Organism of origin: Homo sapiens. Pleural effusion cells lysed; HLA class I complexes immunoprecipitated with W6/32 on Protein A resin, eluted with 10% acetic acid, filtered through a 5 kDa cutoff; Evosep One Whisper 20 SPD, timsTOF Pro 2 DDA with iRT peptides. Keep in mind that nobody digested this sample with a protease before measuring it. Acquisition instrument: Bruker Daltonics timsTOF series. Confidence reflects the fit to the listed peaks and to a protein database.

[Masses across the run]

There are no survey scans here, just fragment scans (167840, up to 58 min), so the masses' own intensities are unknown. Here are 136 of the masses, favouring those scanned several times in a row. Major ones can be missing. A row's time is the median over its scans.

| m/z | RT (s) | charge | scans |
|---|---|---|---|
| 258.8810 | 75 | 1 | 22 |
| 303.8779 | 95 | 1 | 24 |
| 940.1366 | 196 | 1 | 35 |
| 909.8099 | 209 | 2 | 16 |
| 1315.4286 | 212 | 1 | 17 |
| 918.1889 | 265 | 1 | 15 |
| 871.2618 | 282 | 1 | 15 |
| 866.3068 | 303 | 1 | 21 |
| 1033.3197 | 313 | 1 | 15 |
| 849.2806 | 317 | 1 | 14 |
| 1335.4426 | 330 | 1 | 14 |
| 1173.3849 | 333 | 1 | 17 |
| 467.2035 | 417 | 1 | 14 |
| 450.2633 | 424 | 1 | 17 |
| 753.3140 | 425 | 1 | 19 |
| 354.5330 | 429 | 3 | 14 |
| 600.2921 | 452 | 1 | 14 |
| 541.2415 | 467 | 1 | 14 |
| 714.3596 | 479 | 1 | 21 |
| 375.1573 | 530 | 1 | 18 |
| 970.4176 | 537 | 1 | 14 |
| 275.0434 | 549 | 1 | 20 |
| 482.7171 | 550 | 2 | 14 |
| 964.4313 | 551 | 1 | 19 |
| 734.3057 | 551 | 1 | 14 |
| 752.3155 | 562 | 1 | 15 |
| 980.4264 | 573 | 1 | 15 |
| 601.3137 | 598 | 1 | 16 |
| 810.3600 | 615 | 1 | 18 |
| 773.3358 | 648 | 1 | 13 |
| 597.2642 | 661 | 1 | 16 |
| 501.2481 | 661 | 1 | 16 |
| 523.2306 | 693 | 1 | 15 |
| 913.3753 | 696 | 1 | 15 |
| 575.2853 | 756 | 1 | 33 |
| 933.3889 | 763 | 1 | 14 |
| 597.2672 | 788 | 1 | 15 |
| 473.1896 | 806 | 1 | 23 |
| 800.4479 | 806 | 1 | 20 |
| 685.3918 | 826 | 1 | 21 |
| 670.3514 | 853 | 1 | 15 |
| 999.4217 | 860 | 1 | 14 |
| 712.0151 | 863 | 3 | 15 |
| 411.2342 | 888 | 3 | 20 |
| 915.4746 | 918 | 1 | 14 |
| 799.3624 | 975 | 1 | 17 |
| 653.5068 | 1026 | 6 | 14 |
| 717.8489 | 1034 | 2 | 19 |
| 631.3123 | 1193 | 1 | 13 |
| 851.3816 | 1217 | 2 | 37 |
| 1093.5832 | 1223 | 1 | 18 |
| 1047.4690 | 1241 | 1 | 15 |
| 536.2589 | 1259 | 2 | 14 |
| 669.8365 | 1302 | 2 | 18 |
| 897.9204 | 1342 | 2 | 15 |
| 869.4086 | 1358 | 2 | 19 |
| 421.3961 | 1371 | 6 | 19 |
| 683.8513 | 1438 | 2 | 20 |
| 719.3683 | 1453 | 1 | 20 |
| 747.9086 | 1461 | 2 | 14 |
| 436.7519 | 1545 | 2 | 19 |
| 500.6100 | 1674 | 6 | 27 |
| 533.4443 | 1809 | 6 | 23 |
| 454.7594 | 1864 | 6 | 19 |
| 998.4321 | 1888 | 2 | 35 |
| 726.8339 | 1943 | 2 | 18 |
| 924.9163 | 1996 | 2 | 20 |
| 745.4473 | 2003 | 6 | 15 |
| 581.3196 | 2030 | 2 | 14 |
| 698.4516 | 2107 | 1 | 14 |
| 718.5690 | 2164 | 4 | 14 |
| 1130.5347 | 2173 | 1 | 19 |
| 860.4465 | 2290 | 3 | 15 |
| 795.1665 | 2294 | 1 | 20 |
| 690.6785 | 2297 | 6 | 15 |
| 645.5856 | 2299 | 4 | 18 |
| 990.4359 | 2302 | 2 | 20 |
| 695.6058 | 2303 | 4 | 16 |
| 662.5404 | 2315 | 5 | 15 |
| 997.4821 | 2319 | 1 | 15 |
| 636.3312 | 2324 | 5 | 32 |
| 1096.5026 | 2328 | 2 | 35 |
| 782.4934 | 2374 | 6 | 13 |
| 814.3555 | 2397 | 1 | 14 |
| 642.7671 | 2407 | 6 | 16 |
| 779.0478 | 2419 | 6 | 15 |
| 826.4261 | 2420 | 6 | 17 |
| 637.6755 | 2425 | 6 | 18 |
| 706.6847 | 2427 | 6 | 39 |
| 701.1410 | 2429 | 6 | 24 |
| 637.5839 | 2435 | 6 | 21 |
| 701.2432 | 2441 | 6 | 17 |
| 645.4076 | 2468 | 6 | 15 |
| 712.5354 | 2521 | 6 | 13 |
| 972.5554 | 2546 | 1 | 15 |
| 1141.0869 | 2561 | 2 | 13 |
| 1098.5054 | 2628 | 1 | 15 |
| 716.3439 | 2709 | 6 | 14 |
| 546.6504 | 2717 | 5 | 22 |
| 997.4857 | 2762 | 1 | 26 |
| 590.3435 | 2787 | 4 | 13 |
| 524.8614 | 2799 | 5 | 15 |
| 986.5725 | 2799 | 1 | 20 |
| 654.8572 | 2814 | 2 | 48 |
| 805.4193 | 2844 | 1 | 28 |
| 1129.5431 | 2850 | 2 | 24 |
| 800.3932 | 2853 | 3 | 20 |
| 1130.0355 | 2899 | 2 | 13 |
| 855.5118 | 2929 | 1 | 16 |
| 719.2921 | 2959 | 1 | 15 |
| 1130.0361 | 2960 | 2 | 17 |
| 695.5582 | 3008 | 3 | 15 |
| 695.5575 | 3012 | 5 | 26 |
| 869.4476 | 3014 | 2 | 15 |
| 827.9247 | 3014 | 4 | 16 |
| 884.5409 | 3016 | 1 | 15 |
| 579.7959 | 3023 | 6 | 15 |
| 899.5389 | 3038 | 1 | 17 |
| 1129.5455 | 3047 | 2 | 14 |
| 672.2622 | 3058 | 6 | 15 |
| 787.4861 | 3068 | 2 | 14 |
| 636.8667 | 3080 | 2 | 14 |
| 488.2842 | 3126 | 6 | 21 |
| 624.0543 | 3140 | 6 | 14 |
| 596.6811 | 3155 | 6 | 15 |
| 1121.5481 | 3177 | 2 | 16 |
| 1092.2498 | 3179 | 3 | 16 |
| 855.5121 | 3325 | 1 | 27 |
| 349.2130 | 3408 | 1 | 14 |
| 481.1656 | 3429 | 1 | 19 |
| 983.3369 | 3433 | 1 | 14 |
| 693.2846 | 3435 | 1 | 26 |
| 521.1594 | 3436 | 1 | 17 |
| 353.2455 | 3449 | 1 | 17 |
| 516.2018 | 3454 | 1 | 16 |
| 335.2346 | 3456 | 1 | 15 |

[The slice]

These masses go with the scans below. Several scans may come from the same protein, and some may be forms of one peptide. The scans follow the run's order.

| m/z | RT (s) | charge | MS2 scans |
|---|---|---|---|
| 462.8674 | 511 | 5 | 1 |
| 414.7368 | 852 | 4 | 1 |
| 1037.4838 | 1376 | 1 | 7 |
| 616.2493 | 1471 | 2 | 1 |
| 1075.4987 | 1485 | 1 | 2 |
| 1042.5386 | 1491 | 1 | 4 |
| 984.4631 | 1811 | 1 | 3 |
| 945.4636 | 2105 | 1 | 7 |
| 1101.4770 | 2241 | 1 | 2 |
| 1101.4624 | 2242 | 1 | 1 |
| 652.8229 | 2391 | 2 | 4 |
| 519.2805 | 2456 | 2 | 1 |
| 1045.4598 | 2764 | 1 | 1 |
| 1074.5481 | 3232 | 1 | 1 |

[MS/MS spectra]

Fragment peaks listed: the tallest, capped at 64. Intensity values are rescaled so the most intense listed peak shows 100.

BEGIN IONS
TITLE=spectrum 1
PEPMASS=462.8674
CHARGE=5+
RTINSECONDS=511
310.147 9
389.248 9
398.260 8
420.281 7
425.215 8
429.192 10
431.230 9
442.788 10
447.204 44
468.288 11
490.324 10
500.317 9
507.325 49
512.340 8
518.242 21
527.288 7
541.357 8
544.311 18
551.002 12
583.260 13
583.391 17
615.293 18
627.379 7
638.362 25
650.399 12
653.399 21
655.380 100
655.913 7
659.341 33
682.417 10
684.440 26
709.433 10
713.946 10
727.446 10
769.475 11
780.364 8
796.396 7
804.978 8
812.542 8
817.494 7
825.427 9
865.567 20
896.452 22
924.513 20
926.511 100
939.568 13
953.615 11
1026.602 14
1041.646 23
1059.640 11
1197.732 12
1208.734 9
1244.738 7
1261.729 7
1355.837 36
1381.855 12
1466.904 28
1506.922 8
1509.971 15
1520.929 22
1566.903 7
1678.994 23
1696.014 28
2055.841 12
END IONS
Candidates, best first: {"KIRAADKRSKALKASAPAPGHH": "90%"}
Protein: ATP synthase F(0) complex subunit j, mitochondrial (ATP5MJ, P56378)
Fragment ions:
| m/z | ion |
|---|---|
| 429.192 | y4-H2O |
| 447.204 | y4 |
| 500.317 | internal KRSK |
| 518.242 | y5 |
| 615.293 | y6 |
| 627.379 | a6 |
| 655.380 | b6 |
| 769.475 | b14++ |
| 939.568 | b8 |
| 1026.602 | b9 |
| 1466.904 | b13 |
| 1520.929 | b14-NH3 |
| 1678.994 | b16-NH3 |
| 1696.014 | b16 |

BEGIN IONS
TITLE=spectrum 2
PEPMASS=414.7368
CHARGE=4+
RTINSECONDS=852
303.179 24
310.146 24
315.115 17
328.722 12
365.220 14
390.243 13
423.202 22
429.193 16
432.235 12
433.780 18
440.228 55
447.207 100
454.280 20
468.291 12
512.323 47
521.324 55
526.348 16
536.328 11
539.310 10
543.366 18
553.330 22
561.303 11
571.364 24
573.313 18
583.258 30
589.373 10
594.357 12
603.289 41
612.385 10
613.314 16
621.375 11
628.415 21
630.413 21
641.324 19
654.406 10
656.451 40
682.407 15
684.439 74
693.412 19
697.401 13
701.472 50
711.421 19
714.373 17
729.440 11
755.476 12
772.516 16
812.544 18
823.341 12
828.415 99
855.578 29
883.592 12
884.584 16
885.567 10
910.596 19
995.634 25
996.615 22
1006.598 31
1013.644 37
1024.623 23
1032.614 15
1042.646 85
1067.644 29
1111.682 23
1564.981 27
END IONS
Candidates, best first: {"KRSKALKASAPAPGHH": "90%"}
Protein: ATP synthase F(0) complex subunit j, mitochondrial (ATP5MJ, P56378)
Fragment ions:
| m/z | ion |
|---|---|
| 429.193 | y4-H2O |
| 433.780 | b8-NH3++ |
| 447.207 | y4 |
| 512.323 | b10-H2O++ |
| 521.324 | b10++ |
| 543.366 | a5 |
| 571.364 | b5 |
| 656.451 | a6 |
| 682.407 | b14++ |
| 684.439 | b6 |
| 812.544 | b7 |
| 855.578 | a8 |
| 883.592 | b8 |
| 1024.623 | b10-NH3 |

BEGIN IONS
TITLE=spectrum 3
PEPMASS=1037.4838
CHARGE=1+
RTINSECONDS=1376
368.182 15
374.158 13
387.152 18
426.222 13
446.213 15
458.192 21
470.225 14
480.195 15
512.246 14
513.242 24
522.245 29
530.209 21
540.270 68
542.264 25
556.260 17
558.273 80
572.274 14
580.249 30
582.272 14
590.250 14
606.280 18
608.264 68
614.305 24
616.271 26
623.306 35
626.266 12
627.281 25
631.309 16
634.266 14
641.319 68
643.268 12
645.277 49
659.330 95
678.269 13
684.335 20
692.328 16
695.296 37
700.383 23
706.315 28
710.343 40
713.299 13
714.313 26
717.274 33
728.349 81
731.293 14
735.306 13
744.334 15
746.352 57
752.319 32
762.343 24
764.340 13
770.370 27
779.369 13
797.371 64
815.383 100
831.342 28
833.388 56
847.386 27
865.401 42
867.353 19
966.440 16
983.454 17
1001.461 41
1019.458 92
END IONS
Candidates, best first: {"ATLGSQTSSW": "99%"}
Protein: TATA element modulatory factor (TMF1, P82094)
Fragment ions:
| m/z | ion |
|---|---|
| 374.158 | internal GSQT |
| 480.195 | y4 |
| 540.270 | b6-H2O |
| 558.273 | b6 |
| 590.250 | y5-H2O |
| 608.264 | y5 |
| 641.319 | b7-H2O |
| 659.330 | b7 |
| 678.269 | y6-NH3 |
| 695.296 | y6 |
| 728.349 | b8-H2O |
| 735.306 | y7-NH3 |
| 746.352 | b8 |
| 752.319 | y7 |
| 815.383 | b9-H2O |
| 833.388 | b9 |
| 847.386 | y8-H2O |
| 865.401 | y8 |
| 966.440 | y9 |
| 1019.458 | precursor-H2O |

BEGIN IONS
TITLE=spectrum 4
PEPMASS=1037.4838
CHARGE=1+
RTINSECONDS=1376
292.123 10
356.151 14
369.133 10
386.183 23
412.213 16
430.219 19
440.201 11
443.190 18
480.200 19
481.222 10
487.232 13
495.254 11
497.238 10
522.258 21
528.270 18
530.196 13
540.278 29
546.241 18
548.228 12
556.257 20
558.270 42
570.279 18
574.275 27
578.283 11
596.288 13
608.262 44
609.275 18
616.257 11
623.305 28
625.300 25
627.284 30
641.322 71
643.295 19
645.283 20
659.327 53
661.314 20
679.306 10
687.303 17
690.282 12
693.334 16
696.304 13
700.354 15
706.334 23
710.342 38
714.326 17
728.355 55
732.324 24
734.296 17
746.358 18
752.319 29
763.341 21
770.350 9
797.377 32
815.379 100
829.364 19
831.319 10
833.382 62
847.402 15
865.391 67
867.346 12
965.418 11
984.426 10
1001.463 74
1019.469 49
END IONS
Same precursor as scan 3 and at about the same time. Recurring here: scan 3's b6, b7, b8, b9, y4, y5, y7 and y8.
Candidates, best first: {"ATLGSQTSSW": "99%"}
Protein: TATA element modulatory factor (TMF1, P82094)
Fragment ions:
| m/z | ion |
|---|---|
| 292.123 | y2 |
| 412.213 | b5-H2O |
| 430.219 | b5 |
| 480.200 | y4 |
| 540.278 | b6-H2O |
| 558.270 | b6 |
| 608.262 | y5 |
| 609.275 | y5 iso1 |
| 641.322 | b7-H2O |
| 659.327 | b7 |
| 728.355 | b8-H2O |
| 734.296 | y7-H2O |
| 746.358 | b8 |
| 752.319 | y7 |
| 815.379 | b9-H2O |
| 833.382 | b9 |
| 847.402 | y8-H2O |
| 865.391 | y8 |
| 1019.469 | precursor-H2O |

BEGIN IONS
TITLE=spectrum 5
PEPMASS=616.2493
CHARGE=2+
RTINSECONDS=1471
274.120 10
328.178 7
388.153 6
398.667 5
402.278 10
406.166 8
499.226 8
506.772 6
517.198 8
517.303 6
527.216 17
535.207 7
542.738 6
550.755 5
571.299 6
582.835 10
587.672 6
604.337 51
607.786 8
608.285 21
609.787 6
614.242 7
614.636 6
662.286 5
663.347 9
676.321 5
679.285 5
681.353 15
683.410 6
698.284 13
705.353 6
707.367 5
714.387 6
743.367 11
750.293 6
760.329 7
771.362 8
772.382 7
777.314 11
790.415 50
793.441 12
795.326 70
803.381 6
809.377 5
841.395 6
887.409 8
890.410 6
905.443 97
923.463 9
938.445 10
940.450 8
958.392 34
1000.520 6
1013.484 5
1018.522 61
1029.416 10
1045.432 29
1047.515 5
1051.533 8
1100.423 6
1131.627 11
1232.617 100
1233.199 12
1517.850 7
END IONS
Candidates, best first: {"WSYPYEHSY": "99%"}
Protein: Atlastin-2 (ATL2, Q8NHH9)
Fragment ions:
| m/z | ion |
|---|---|
| 274.120 | b2 |
| 388.153 | y3-H2O |
| 406.166 | y3 |
| 517.198 | y4-H2O |
| 527.216 | internal PYEH |
| 535.207 | y4 |
| 679.285 | b5-H2O |
| 698.284 | y5 |
| 777.314 | y6-H2O |
| 795.326 | y6 |
| 958.392 | y7 |
| 1045.432 | y8 |

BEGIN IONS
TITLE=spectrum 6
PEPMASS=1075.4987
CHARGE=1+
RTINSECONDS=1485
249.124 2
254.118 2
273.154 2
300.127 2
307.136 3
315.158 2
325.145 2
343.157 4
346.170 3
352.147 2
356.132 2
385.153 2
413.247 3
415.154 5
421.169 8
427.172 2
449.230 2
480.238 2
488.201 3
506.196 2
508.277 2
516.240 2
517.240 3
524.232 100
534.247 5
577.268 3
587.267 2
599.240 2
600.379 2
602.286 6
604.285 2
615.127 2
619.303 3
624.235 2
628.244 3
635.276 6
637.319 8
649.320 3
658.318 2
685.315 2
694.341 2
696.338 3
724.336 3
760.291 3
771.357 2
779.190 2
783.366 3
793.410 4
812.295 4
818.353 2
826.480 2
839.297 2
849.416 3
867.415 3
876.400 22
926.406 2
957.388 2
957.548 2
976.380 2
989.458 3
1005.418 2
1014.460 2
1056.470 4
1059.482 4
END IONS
Candidates, best first: {"STYSLPASSY": "90%"}
Protein: Nucleolar protein 4-like (NOL4L, Q96MY1)
Fragment ions:
| m/z | ion |
|---|---|
| 343.157 | internal PASS |
| 352.147 | b3 |
| 356.132 | y3 |
| 427.172 | y4 |
| 524.232 | y5 |
| 534.247 | b5-H2O |
| 619.303 | y6-H2O |
| 637.319 | y6 |
| 649.320 | b6 |
| 724.336 | y7 |
| 876.400 | b9-H2O |

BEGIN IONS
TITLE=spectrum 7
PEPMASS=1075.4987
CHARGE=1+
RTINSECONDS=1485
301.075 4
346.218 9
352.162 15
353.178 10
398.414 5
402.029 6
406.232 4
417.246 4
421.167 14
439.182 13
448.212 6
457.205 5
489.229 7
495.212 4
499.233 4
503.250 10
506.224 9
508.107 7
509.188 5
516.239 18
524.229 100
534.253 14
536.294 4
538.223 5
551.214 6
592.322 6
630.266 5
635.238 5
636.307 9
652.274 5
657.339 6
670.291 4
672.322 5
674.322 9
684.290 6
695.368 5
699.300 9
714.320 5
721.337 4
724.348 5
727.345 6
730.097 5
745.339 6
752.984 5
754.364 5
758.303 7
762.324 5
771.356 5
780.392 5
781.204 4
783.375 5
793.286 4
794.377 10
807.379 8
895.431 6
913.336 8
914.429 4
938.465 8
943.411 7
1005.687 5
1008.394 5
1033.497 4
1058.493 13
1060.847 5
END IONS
Candidates, best first: {"STYSLPASSY": "90%"}
Protein: Nucleolar protein 4-like (NOL4L, Q96MY1)
Fragment ions:
| m/z | ion |
|---|---|
| 352.162 | b3 |
| 439.182 | b4 |
| 506.224 | y5-H2O |
| 524.229 | y5 |
| 534.253 | b5-H2O |
| 724.348 | y7 |
| 807.379 | b8 |
| 1058.493 | precursor-NH3 |

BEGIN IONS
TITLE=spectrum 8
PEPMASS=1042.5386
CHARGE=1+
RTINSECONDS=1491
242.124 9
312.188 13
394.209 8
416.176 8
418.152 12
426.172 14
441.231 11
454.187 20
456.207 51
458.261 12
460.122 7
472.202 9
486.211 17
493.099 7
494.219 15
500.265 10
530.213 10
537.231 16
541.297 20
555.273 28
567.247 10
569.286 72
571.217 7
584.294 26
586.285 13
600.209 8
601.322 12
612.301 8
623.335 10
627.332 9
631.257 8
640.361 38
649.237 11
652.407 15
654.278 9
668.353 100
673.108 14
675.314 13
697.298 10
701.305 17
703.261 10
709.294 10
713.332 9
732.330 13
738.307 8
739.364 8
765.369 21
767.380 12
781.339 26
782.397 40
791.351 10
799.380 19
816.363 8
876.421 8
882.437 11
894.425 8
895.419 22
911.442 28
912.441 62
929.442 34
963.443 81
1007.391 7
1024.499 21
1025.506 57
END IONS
Candidates, best first: {"IPTEQVNEL": "99%"}
Protein: Transmembrane protein 106C (TMEM106C, Q9BVX2)
Fragment ions:
| m/z | ion |
|---|---|
| 312.188 | b3 |
| 441.231 | b4 |
| 456.207 | internal PTEQ |
| 541.297 | a5 |
| 555.273 | internal PTEQV |
| 569.286 | b5 |
| 584.294 | y5-H2O |
| 640.361 | a6 |
| 668.353 | b6 |
| 713.332 | y6-H2O |
| 765.369 | b7-NH3 |
| 782.397 | b7 |
| 894.425 | b8-NH3 |
| 911.442 | b8 |
| 929.442 | y8 |
| 1025.506 | precursor-NH3 |

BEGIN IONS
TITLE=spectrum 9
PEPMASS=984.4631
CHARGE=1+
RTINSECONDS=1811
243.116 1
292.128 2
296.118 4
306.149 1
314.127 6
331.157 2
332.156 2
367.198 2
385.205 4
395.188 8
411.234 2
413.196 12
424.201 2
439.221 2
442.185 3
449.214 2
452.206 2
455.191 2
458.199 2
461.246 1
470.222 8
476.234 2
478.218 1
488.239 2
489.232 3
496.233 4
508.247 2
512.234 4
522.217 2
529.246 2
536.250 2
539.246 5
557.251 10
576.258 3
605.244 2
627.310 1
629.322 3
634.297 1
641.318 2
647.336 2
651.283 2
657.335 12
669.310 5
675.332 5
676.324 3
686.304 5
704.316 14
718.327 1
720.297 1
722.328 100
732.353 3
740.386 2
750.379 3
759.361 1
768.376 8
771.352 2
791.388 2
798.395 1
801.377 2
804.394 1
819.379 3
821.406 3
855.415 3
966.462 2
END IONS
Candidates, best first: {"YVPESVGSF": "99%"}
Protein: Semaphorin-4C (SEMA4C, Q9C0C4)
Fragment ions:
| m/z | ion |
|---|---|
| 292.128 | y3-H2O |
| 296.118 | internal PES-H2O |
| 314.127 | internal PES |
| 331.157 | internal SVGS |
| 413.196 | internal VPES |
| 470.222 | internal PESVG |
| 478.218 | y5-H2O |
| 489.232 | b4 |
| 496.233 | y5 |
| 557.251 | internal PESVGS |
| 576.258 | b5 |
| 647.336 | a6 |
| 675.332 | b6 |
| 676.324 | b6 iso1 |
| 704.316 | y7-H2O |
| 722.328 | y7 |
| 732.353 | b7 |
| 791.388 | a8 |
| 801.377 | b8-H2O |
| 819.379 | b8 |
| 821.406 | y8 |
| 966.462 | precursor-H2O |

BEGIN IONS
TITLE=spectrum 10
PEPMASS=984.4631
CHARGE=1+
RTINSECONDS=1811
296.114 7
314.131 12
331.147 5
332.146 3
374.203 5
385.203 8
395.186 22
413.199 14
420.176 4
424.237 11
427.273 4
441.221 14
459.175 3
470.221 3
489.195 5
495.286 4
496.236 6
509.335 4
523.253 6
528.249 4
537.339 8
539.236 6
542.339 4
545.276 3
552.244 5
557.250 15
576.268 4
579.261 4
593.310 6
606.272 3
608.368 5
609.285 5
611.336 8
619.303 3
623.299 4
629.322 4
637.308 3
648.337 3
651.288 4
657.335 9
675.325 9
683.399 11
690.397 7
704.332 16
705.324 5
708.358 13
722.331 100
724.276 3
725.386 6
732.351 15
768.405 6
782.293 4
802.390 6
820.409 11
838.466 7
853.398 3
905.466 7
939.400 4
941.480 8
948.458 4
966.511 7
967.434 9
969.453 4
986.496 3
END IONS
Same precursor as scan 9 and at about the same time. Shared peaks include scan 9's b5, b6, b7, y5 and y7.
Candidates, best first: {"YVPESVGSF": "98%"}
Protein: Semaphorin-4C (SEMA4C, Q9C0C4)
Fragment ions:
| m/z | ion |
|---|---|
| 314.131 | internal PES |
| 413.199 | internal VPES |
| 470.221 | internal PESVG |
| 496.236 | y5 |
| 557.250 | internal PESVGS |
| 576.268 | b5 |
| 675.325 | b6 |
| 722.331 | y7 |
| 732.351 | b7 |
| 967.434 | precursor-NH3 |

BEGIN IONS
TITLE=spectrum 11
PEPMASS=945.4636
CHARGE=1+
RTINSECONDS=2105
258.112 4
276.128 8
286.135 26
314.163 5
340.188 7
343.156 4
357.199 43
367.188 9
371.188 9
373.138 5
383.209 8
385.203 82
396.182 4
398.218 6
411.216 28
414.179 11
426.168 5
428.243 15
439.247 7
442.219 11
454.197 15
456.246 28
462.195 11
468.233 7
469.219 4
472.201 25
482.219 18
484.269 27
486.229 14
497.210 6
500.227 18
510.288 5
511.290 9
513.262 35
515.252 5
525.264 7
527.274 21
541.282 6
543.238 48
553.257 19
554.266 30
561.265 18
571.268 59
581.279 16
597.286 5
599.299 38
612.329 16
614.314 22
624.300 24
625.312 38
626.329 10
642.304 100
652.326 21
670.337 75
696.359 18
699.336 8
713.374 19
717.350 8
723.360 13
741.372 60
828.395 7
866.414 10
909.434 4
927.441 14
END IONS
Candidates, best first: {"VEGVVDAAW": "99%"}
Protein: Aldehyde dehydrogenase family 16 member A1 (ALDH16A1, Q8IZ83)
Fragment ions:
| m/z | ion |
|---|---|
| 276.128 | y2 |
| 286.135 | b3 |
| 314.163 | internal VVD |
| 367.188 | b4-H2O |
| 371.188 | internal GVVD |
| 385.203 | b4 |
| 462.195 | y4 |
| 484.269 | b5 |
| 543.238 | y5-H2O |
| 561.265 | y5 |
| 581.279 | b6-H2O |
| 599.299 | b6 |
| 642.304 | y6-H2O |
| 652.326 | b7-H2O |
| 670.337 | b7 |
| 699.336 | y7-H2O |
| 713.374 | a8 |
| 717.350 | y7 |
| 723.360 | b8-H2O |
| 741.372 | b8 |
| 828.395 | y8-H2O |
| 927.441 | precursor-H2O |

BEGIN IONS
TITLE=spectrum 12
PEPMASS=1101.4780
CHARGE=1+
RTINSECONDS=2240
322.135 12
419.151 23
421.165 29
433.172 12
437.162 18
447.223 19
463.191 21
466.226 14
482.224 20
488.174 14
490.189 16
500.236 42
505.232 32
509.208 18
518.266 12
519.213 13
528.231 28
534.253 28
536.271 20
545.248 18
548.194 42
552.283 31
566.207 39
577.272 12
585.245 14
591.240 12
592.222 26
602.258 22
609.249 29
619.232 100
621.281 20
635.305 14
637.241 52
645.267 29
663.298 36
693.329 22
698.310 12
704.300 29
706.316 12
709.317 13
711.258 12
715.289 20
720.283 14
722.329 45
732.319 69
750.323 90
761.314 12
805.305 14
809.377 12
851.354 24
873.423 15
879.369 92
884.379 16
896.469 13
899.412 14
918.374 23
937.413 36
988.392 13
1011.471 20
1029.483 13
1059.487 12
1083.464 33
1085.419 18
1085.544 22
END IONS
Candidates, best first: {"ESYGEALEGF": "90%"}
Protein: Tetratricopeptide repeat protein 5 (TTC5, Q8N0Z6)
Fragment ions:
| m/z | ion |
|---|---|
| 421.165 | internal YGEA |
| 437.162 | b4 |
| 447.223 | y4-H2O |
| 536.271 | y5 |
| 548.194 | b5-H2O |
| 566.207 | b5 |
| 609.249 | a6 |
| 619.232 | b6-H2O |
| 637.241 | b6 |
| 722.329 | y7 |
| 732.319 | b7-H2O |
| 750.323 | b7 |
| 879.369 | b8 |
| 918.374 | b9-H2O |
| 1083.464 | precursor-H2O |

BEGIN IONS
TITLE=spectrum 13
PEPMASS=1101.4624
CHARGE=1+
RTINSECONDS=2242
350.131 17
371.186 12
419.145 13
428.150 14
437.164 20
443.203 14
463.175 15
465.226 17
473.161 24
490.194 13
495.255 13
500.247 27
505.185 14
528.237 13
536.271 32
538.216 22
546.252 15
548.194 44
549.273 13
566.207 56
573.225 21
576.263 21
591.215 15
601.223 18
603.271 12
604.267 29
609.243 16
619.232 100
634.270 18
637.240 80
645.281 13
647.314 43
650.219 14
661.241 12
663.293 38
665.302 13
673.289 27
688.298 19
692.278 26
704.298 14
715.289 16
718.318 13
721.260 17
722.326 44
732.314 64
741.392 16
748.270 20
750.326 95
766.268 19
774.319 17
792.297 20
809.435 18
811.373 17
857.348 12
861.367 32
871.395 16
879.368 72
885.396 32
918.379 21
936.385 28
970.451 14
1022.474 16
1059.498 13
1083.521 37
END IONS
Same precursor as scan 12 and at about the same time. Recurring here: that scan's b4, b5, b6, b7, b8, y5 and y7.
Candidates, best first: {"ESYGEALEGF": "99%"}
Protein: Tetratricopeptide repeat protein 5 (TTC5, Q8N0Z6)
Fragment ions:
| m/z | ion |
|---|---|
| 350.131 | internal YGE |
| 371.186 | internal GEAL |
| 437.164 | b4 |
| 465.226 | y4 |
| 536.271 | y5 |
| 538.216 | a5 |
| 548.194 | b5-H2O |
| 566.207 | b5 |
| 609.243 | a6 |
| 619.232 | b6-H2O |
| 637.240 | b6 |
| 647.314 | y6-H2O |
| 665.302 | y6 |
| 722.326 | y7 |
| 732.314 | b7-H2O |
| 750.326 | b7 |
| 861.367 | b8-H2O |
| 879.368 | b8 |
| 885.396 | y8 |
| 918.379 | b9-H2O |
| 936.385 | b9 |

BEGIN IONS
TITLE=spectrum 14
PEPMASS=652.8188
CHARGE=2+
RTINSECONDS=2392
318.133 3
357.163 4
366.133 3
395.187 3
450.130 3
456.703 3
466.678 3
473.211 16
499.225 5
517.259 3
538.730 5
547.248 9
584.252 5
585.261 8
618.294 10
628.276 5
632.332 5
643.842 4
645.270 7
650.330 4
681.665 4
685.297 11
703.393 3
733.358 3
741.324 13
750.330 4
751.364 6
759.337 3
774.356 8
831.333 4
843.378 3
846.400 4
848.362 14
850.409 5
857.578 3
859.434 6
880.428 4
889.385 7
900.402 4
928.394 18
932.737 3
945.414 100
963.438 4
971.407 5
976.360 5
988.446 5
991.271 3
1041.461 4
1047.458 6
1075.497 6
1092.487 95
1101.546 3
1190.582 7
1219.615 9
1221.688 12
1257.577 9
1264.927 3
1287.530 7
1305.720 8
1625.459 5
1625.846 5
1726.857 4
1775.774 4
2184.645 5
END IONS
Candidates, best first: {"LVFPYTHQNW": "99%"}
Protein: Protein YIF1A (YIF1A, O95070)
Fragment ions:
| m/z | ion |
|---|---|
| 473.211 | y7++ |
| 499.225 | internal PYTH |
| 584.252 | y4 |
| 685.297 | y5 |
| 741.324 | internal PYTHQN |
| 831.333 | y6-NH3 |
| 848.362 | y6 |
| 928.394 | y7-NH3 |
| 945.414 | y7 |
| 1092.487 | y8 |

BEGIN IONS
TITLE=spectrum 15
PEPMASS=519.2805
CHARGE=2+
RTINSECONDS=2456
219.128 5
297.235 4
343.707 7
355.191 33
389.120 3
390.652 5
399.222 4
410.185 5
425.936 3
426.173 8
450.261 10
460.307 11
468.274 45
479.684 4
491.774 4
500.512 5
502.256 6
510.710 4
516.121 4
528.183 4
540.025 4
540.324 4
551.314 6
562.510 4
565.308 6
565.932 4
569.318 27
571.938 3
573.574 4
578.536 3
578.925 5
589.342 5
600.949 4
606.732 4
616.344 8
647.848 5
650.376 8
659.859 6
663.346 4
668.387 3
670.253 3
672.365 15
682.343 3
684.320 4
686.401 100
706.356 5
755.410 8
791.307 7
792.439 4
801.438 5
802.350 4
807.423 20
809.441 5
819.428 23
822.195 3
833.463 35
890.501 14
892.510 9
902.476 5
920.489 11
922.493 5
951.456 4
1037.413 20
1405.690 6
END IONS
Candidates, best first: {"FGFPEKITV": "99%"}
Protein: tRNA (cytosine(38)-C(5))-methyltransferase (TRDMT1, O14717)
Fragment ions:
| m/z | ion |
|---|---|
| 219.128 | y2 |
| 343.707 | y6++ |
| 355.191 | internal PEK |
| 460.307 | y4 |
| 468.274 | internal PEKI |
| 502.256 | internal FPEK |
| 569.318 | internal PEKIT |
| 589.342 | y5 |
| 668.387 | y6-H2O |
| 686.401 | y6 |
| 706.356 | b6 |
| 801.438 | b7-H2O |
| 819.428 | b7 |
| 833.463 | y7 |
| 890.501 | y8 |
| 902.476 | b8-H2O |
| 920.489 | b8 |

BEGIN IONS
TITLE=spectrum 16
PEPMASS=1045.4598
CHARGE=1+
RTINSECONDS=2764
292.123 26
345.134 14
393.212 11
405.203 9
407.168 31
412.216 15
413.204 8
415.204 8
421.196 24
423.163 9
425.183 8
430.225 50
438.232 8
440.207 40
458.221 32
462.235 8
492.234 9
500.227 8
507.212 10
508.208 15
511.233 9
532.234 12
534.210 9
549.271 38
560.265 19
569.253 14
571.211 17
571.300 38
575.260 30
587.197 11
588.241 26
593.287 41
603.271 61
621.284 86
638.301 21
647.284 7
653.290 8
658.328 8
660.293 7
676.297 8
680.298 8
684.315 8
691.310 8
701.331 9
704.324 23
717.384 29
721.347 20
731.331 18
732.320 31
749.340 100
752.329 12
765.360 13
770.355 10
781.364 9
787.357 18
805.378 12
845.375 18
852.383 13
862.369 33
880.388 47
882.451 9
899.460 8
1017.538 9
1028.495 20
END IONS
Candidates, best first: {"EASGLYQMF": "99%"}
Protein: FAD-dependent oxidoreductase domain-containing protein 2 (FOXRED2, Q8IWF2)
Fragment ions:
| m/z | ion |
|---|---|
| 292.123 | internal YQ |
| 345.134 | b4 |
| 407.168 | y3-H2O |
| 423.163 | internal YQM |
| 425.183 | y3 |
| 430.225 | a5 |
| 440.207 | b5-H2O |
| 458.221 | b5 |
| 462.235 | internal GLYQ |
| 571.211 | y4-NH3 |
| 588.241 | y4 |
| 593.287 | a6 |
| 603.271 | b6-H2O |
| 621.284 | b6 |
| 684.315 | y5-NH3 |
| 701.331 | y5 |
| 721.347 | a7 |
| 731.331 | b7-H2O |
| 732.320 | b7-NH3 |
| 749.340 | b7 |
| 845.375 | y7 |
| 852.383 | a8 |
| 862.369 | b8-H2O |
| 880.388 | b8 |

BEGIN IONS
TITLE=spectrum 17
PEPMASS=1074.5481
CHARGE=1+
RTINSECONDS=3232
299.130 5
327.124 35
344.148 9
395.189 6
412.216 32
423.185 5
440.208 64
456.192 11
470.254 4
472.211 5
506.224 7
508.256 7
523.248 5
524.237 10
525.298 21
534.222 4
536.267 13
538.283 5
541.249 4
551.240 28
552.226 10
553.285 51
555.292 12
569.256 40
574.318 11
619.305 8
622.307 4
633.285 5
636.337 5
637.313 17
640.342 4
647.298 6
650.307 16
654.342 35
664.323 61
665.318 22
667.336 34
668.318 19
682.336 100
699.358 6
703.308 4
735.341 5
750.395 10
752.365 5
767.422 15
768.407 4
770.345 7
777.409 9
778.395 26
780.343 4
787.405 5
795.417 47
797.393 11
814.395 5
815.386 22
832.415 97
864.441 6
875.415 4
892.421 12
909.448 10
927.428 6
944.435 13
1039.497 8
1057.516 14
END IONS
Candidates, best first: {"ELPDNILNF": "99%"}
Protein: Semaphorin-4C (SEMA4C, Q9C0C4)
Fragment ions:
| m/z | ion |
|---|---|
| 327.124 | internal PDN |
| 440.208 | internal LPDN |
| 541.249 | a5 |
| 551.240 | b5-H2O |
| 552.226 | b5-NH3 |
| 553.285 | internal PDNIL |
| 569.256 | b5 |
| 654.342 | a6 |
| 664.323 | b6-H2O |
| 665.318 | b6-NH3 |
| 667.336 | internal PDNILN |
| 682.336 | b6 |
| 735.341 | y6 |
| 767.422 | a7 |
| 777.409 | b7-H2O |
| 778.395 | b7-NH3 |
| 795.417 | b7 |
| 814.395 | y7-H2O |
| 815.386 | y7-NH3 |
| 832.415 | y7 |
| 892.421 | b8-NH3 |
| 909.448 | b8 |
| 1057.516 | precursor-NH3 |

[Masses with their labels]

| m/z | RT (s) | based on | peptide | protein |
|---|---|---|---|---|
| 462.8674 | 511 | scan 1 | KIRAADKRSKALKASAPAPGHH | ATP5MJ |
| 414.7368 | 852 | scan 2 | KRSKALKASAPAPGHH | ATP5MJ |
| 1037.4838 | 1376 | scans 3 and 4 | ATLGSQTSSW | TMF1 |
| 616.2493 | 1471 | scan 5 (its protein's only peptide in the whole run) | WSYPYEHSY | ATL2 (rests on one peptide) |
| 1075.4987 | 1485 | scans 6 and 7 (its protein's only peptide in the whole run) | STYSLPASSY | NOL4L (rests on one peptide) |
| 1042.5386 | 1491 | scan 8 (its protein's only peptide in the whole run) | IPTEQVNEL | TMEM106C (rests on one peptide) |
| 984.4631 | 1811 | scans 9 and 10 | YVPESVGSF | SEMA4C |
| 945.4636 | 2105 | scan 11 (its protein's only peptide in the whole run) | VEGVVDAAW | ALDH16A1 (rests on one peptide) |
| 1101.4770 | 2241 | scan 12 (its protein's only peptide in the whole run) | ESYGEALEGF | TTC5 (rests on one peptide) |
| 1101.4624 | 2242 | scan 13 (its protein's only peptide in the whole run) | ESYGEALEGF | TTC5 (rests on one peptide) |
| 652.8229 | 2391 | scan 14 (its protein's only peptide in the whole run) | LVFPYTHQNW | YIF1A (rests on one peptide) |
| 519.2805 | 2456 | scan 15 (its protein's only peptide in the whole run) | FGFPEKITV | TRDMT1 (rests on one peptide) |
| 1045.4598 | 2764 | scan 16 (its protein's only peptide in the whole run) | EASGLYQMF | FOXRED2 (rests on one peptide) |
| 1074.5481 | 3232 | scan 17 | ELPDNILNF | SEMA4C |

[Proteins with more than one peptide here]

- Scans 1 and 2: 2 peptides of ATP synthase F(0) complex subunit j, mitochondrial (ATP5MJ, P56378). These scans cover residues 37-58 of its 58 residues.
- Scans 9, 10 and 17: 2 peptides of Semaphorin-4C (SEMA4C, Q9C0C4). These scans cover residues 220-228 and 385-393 of its 833 residues.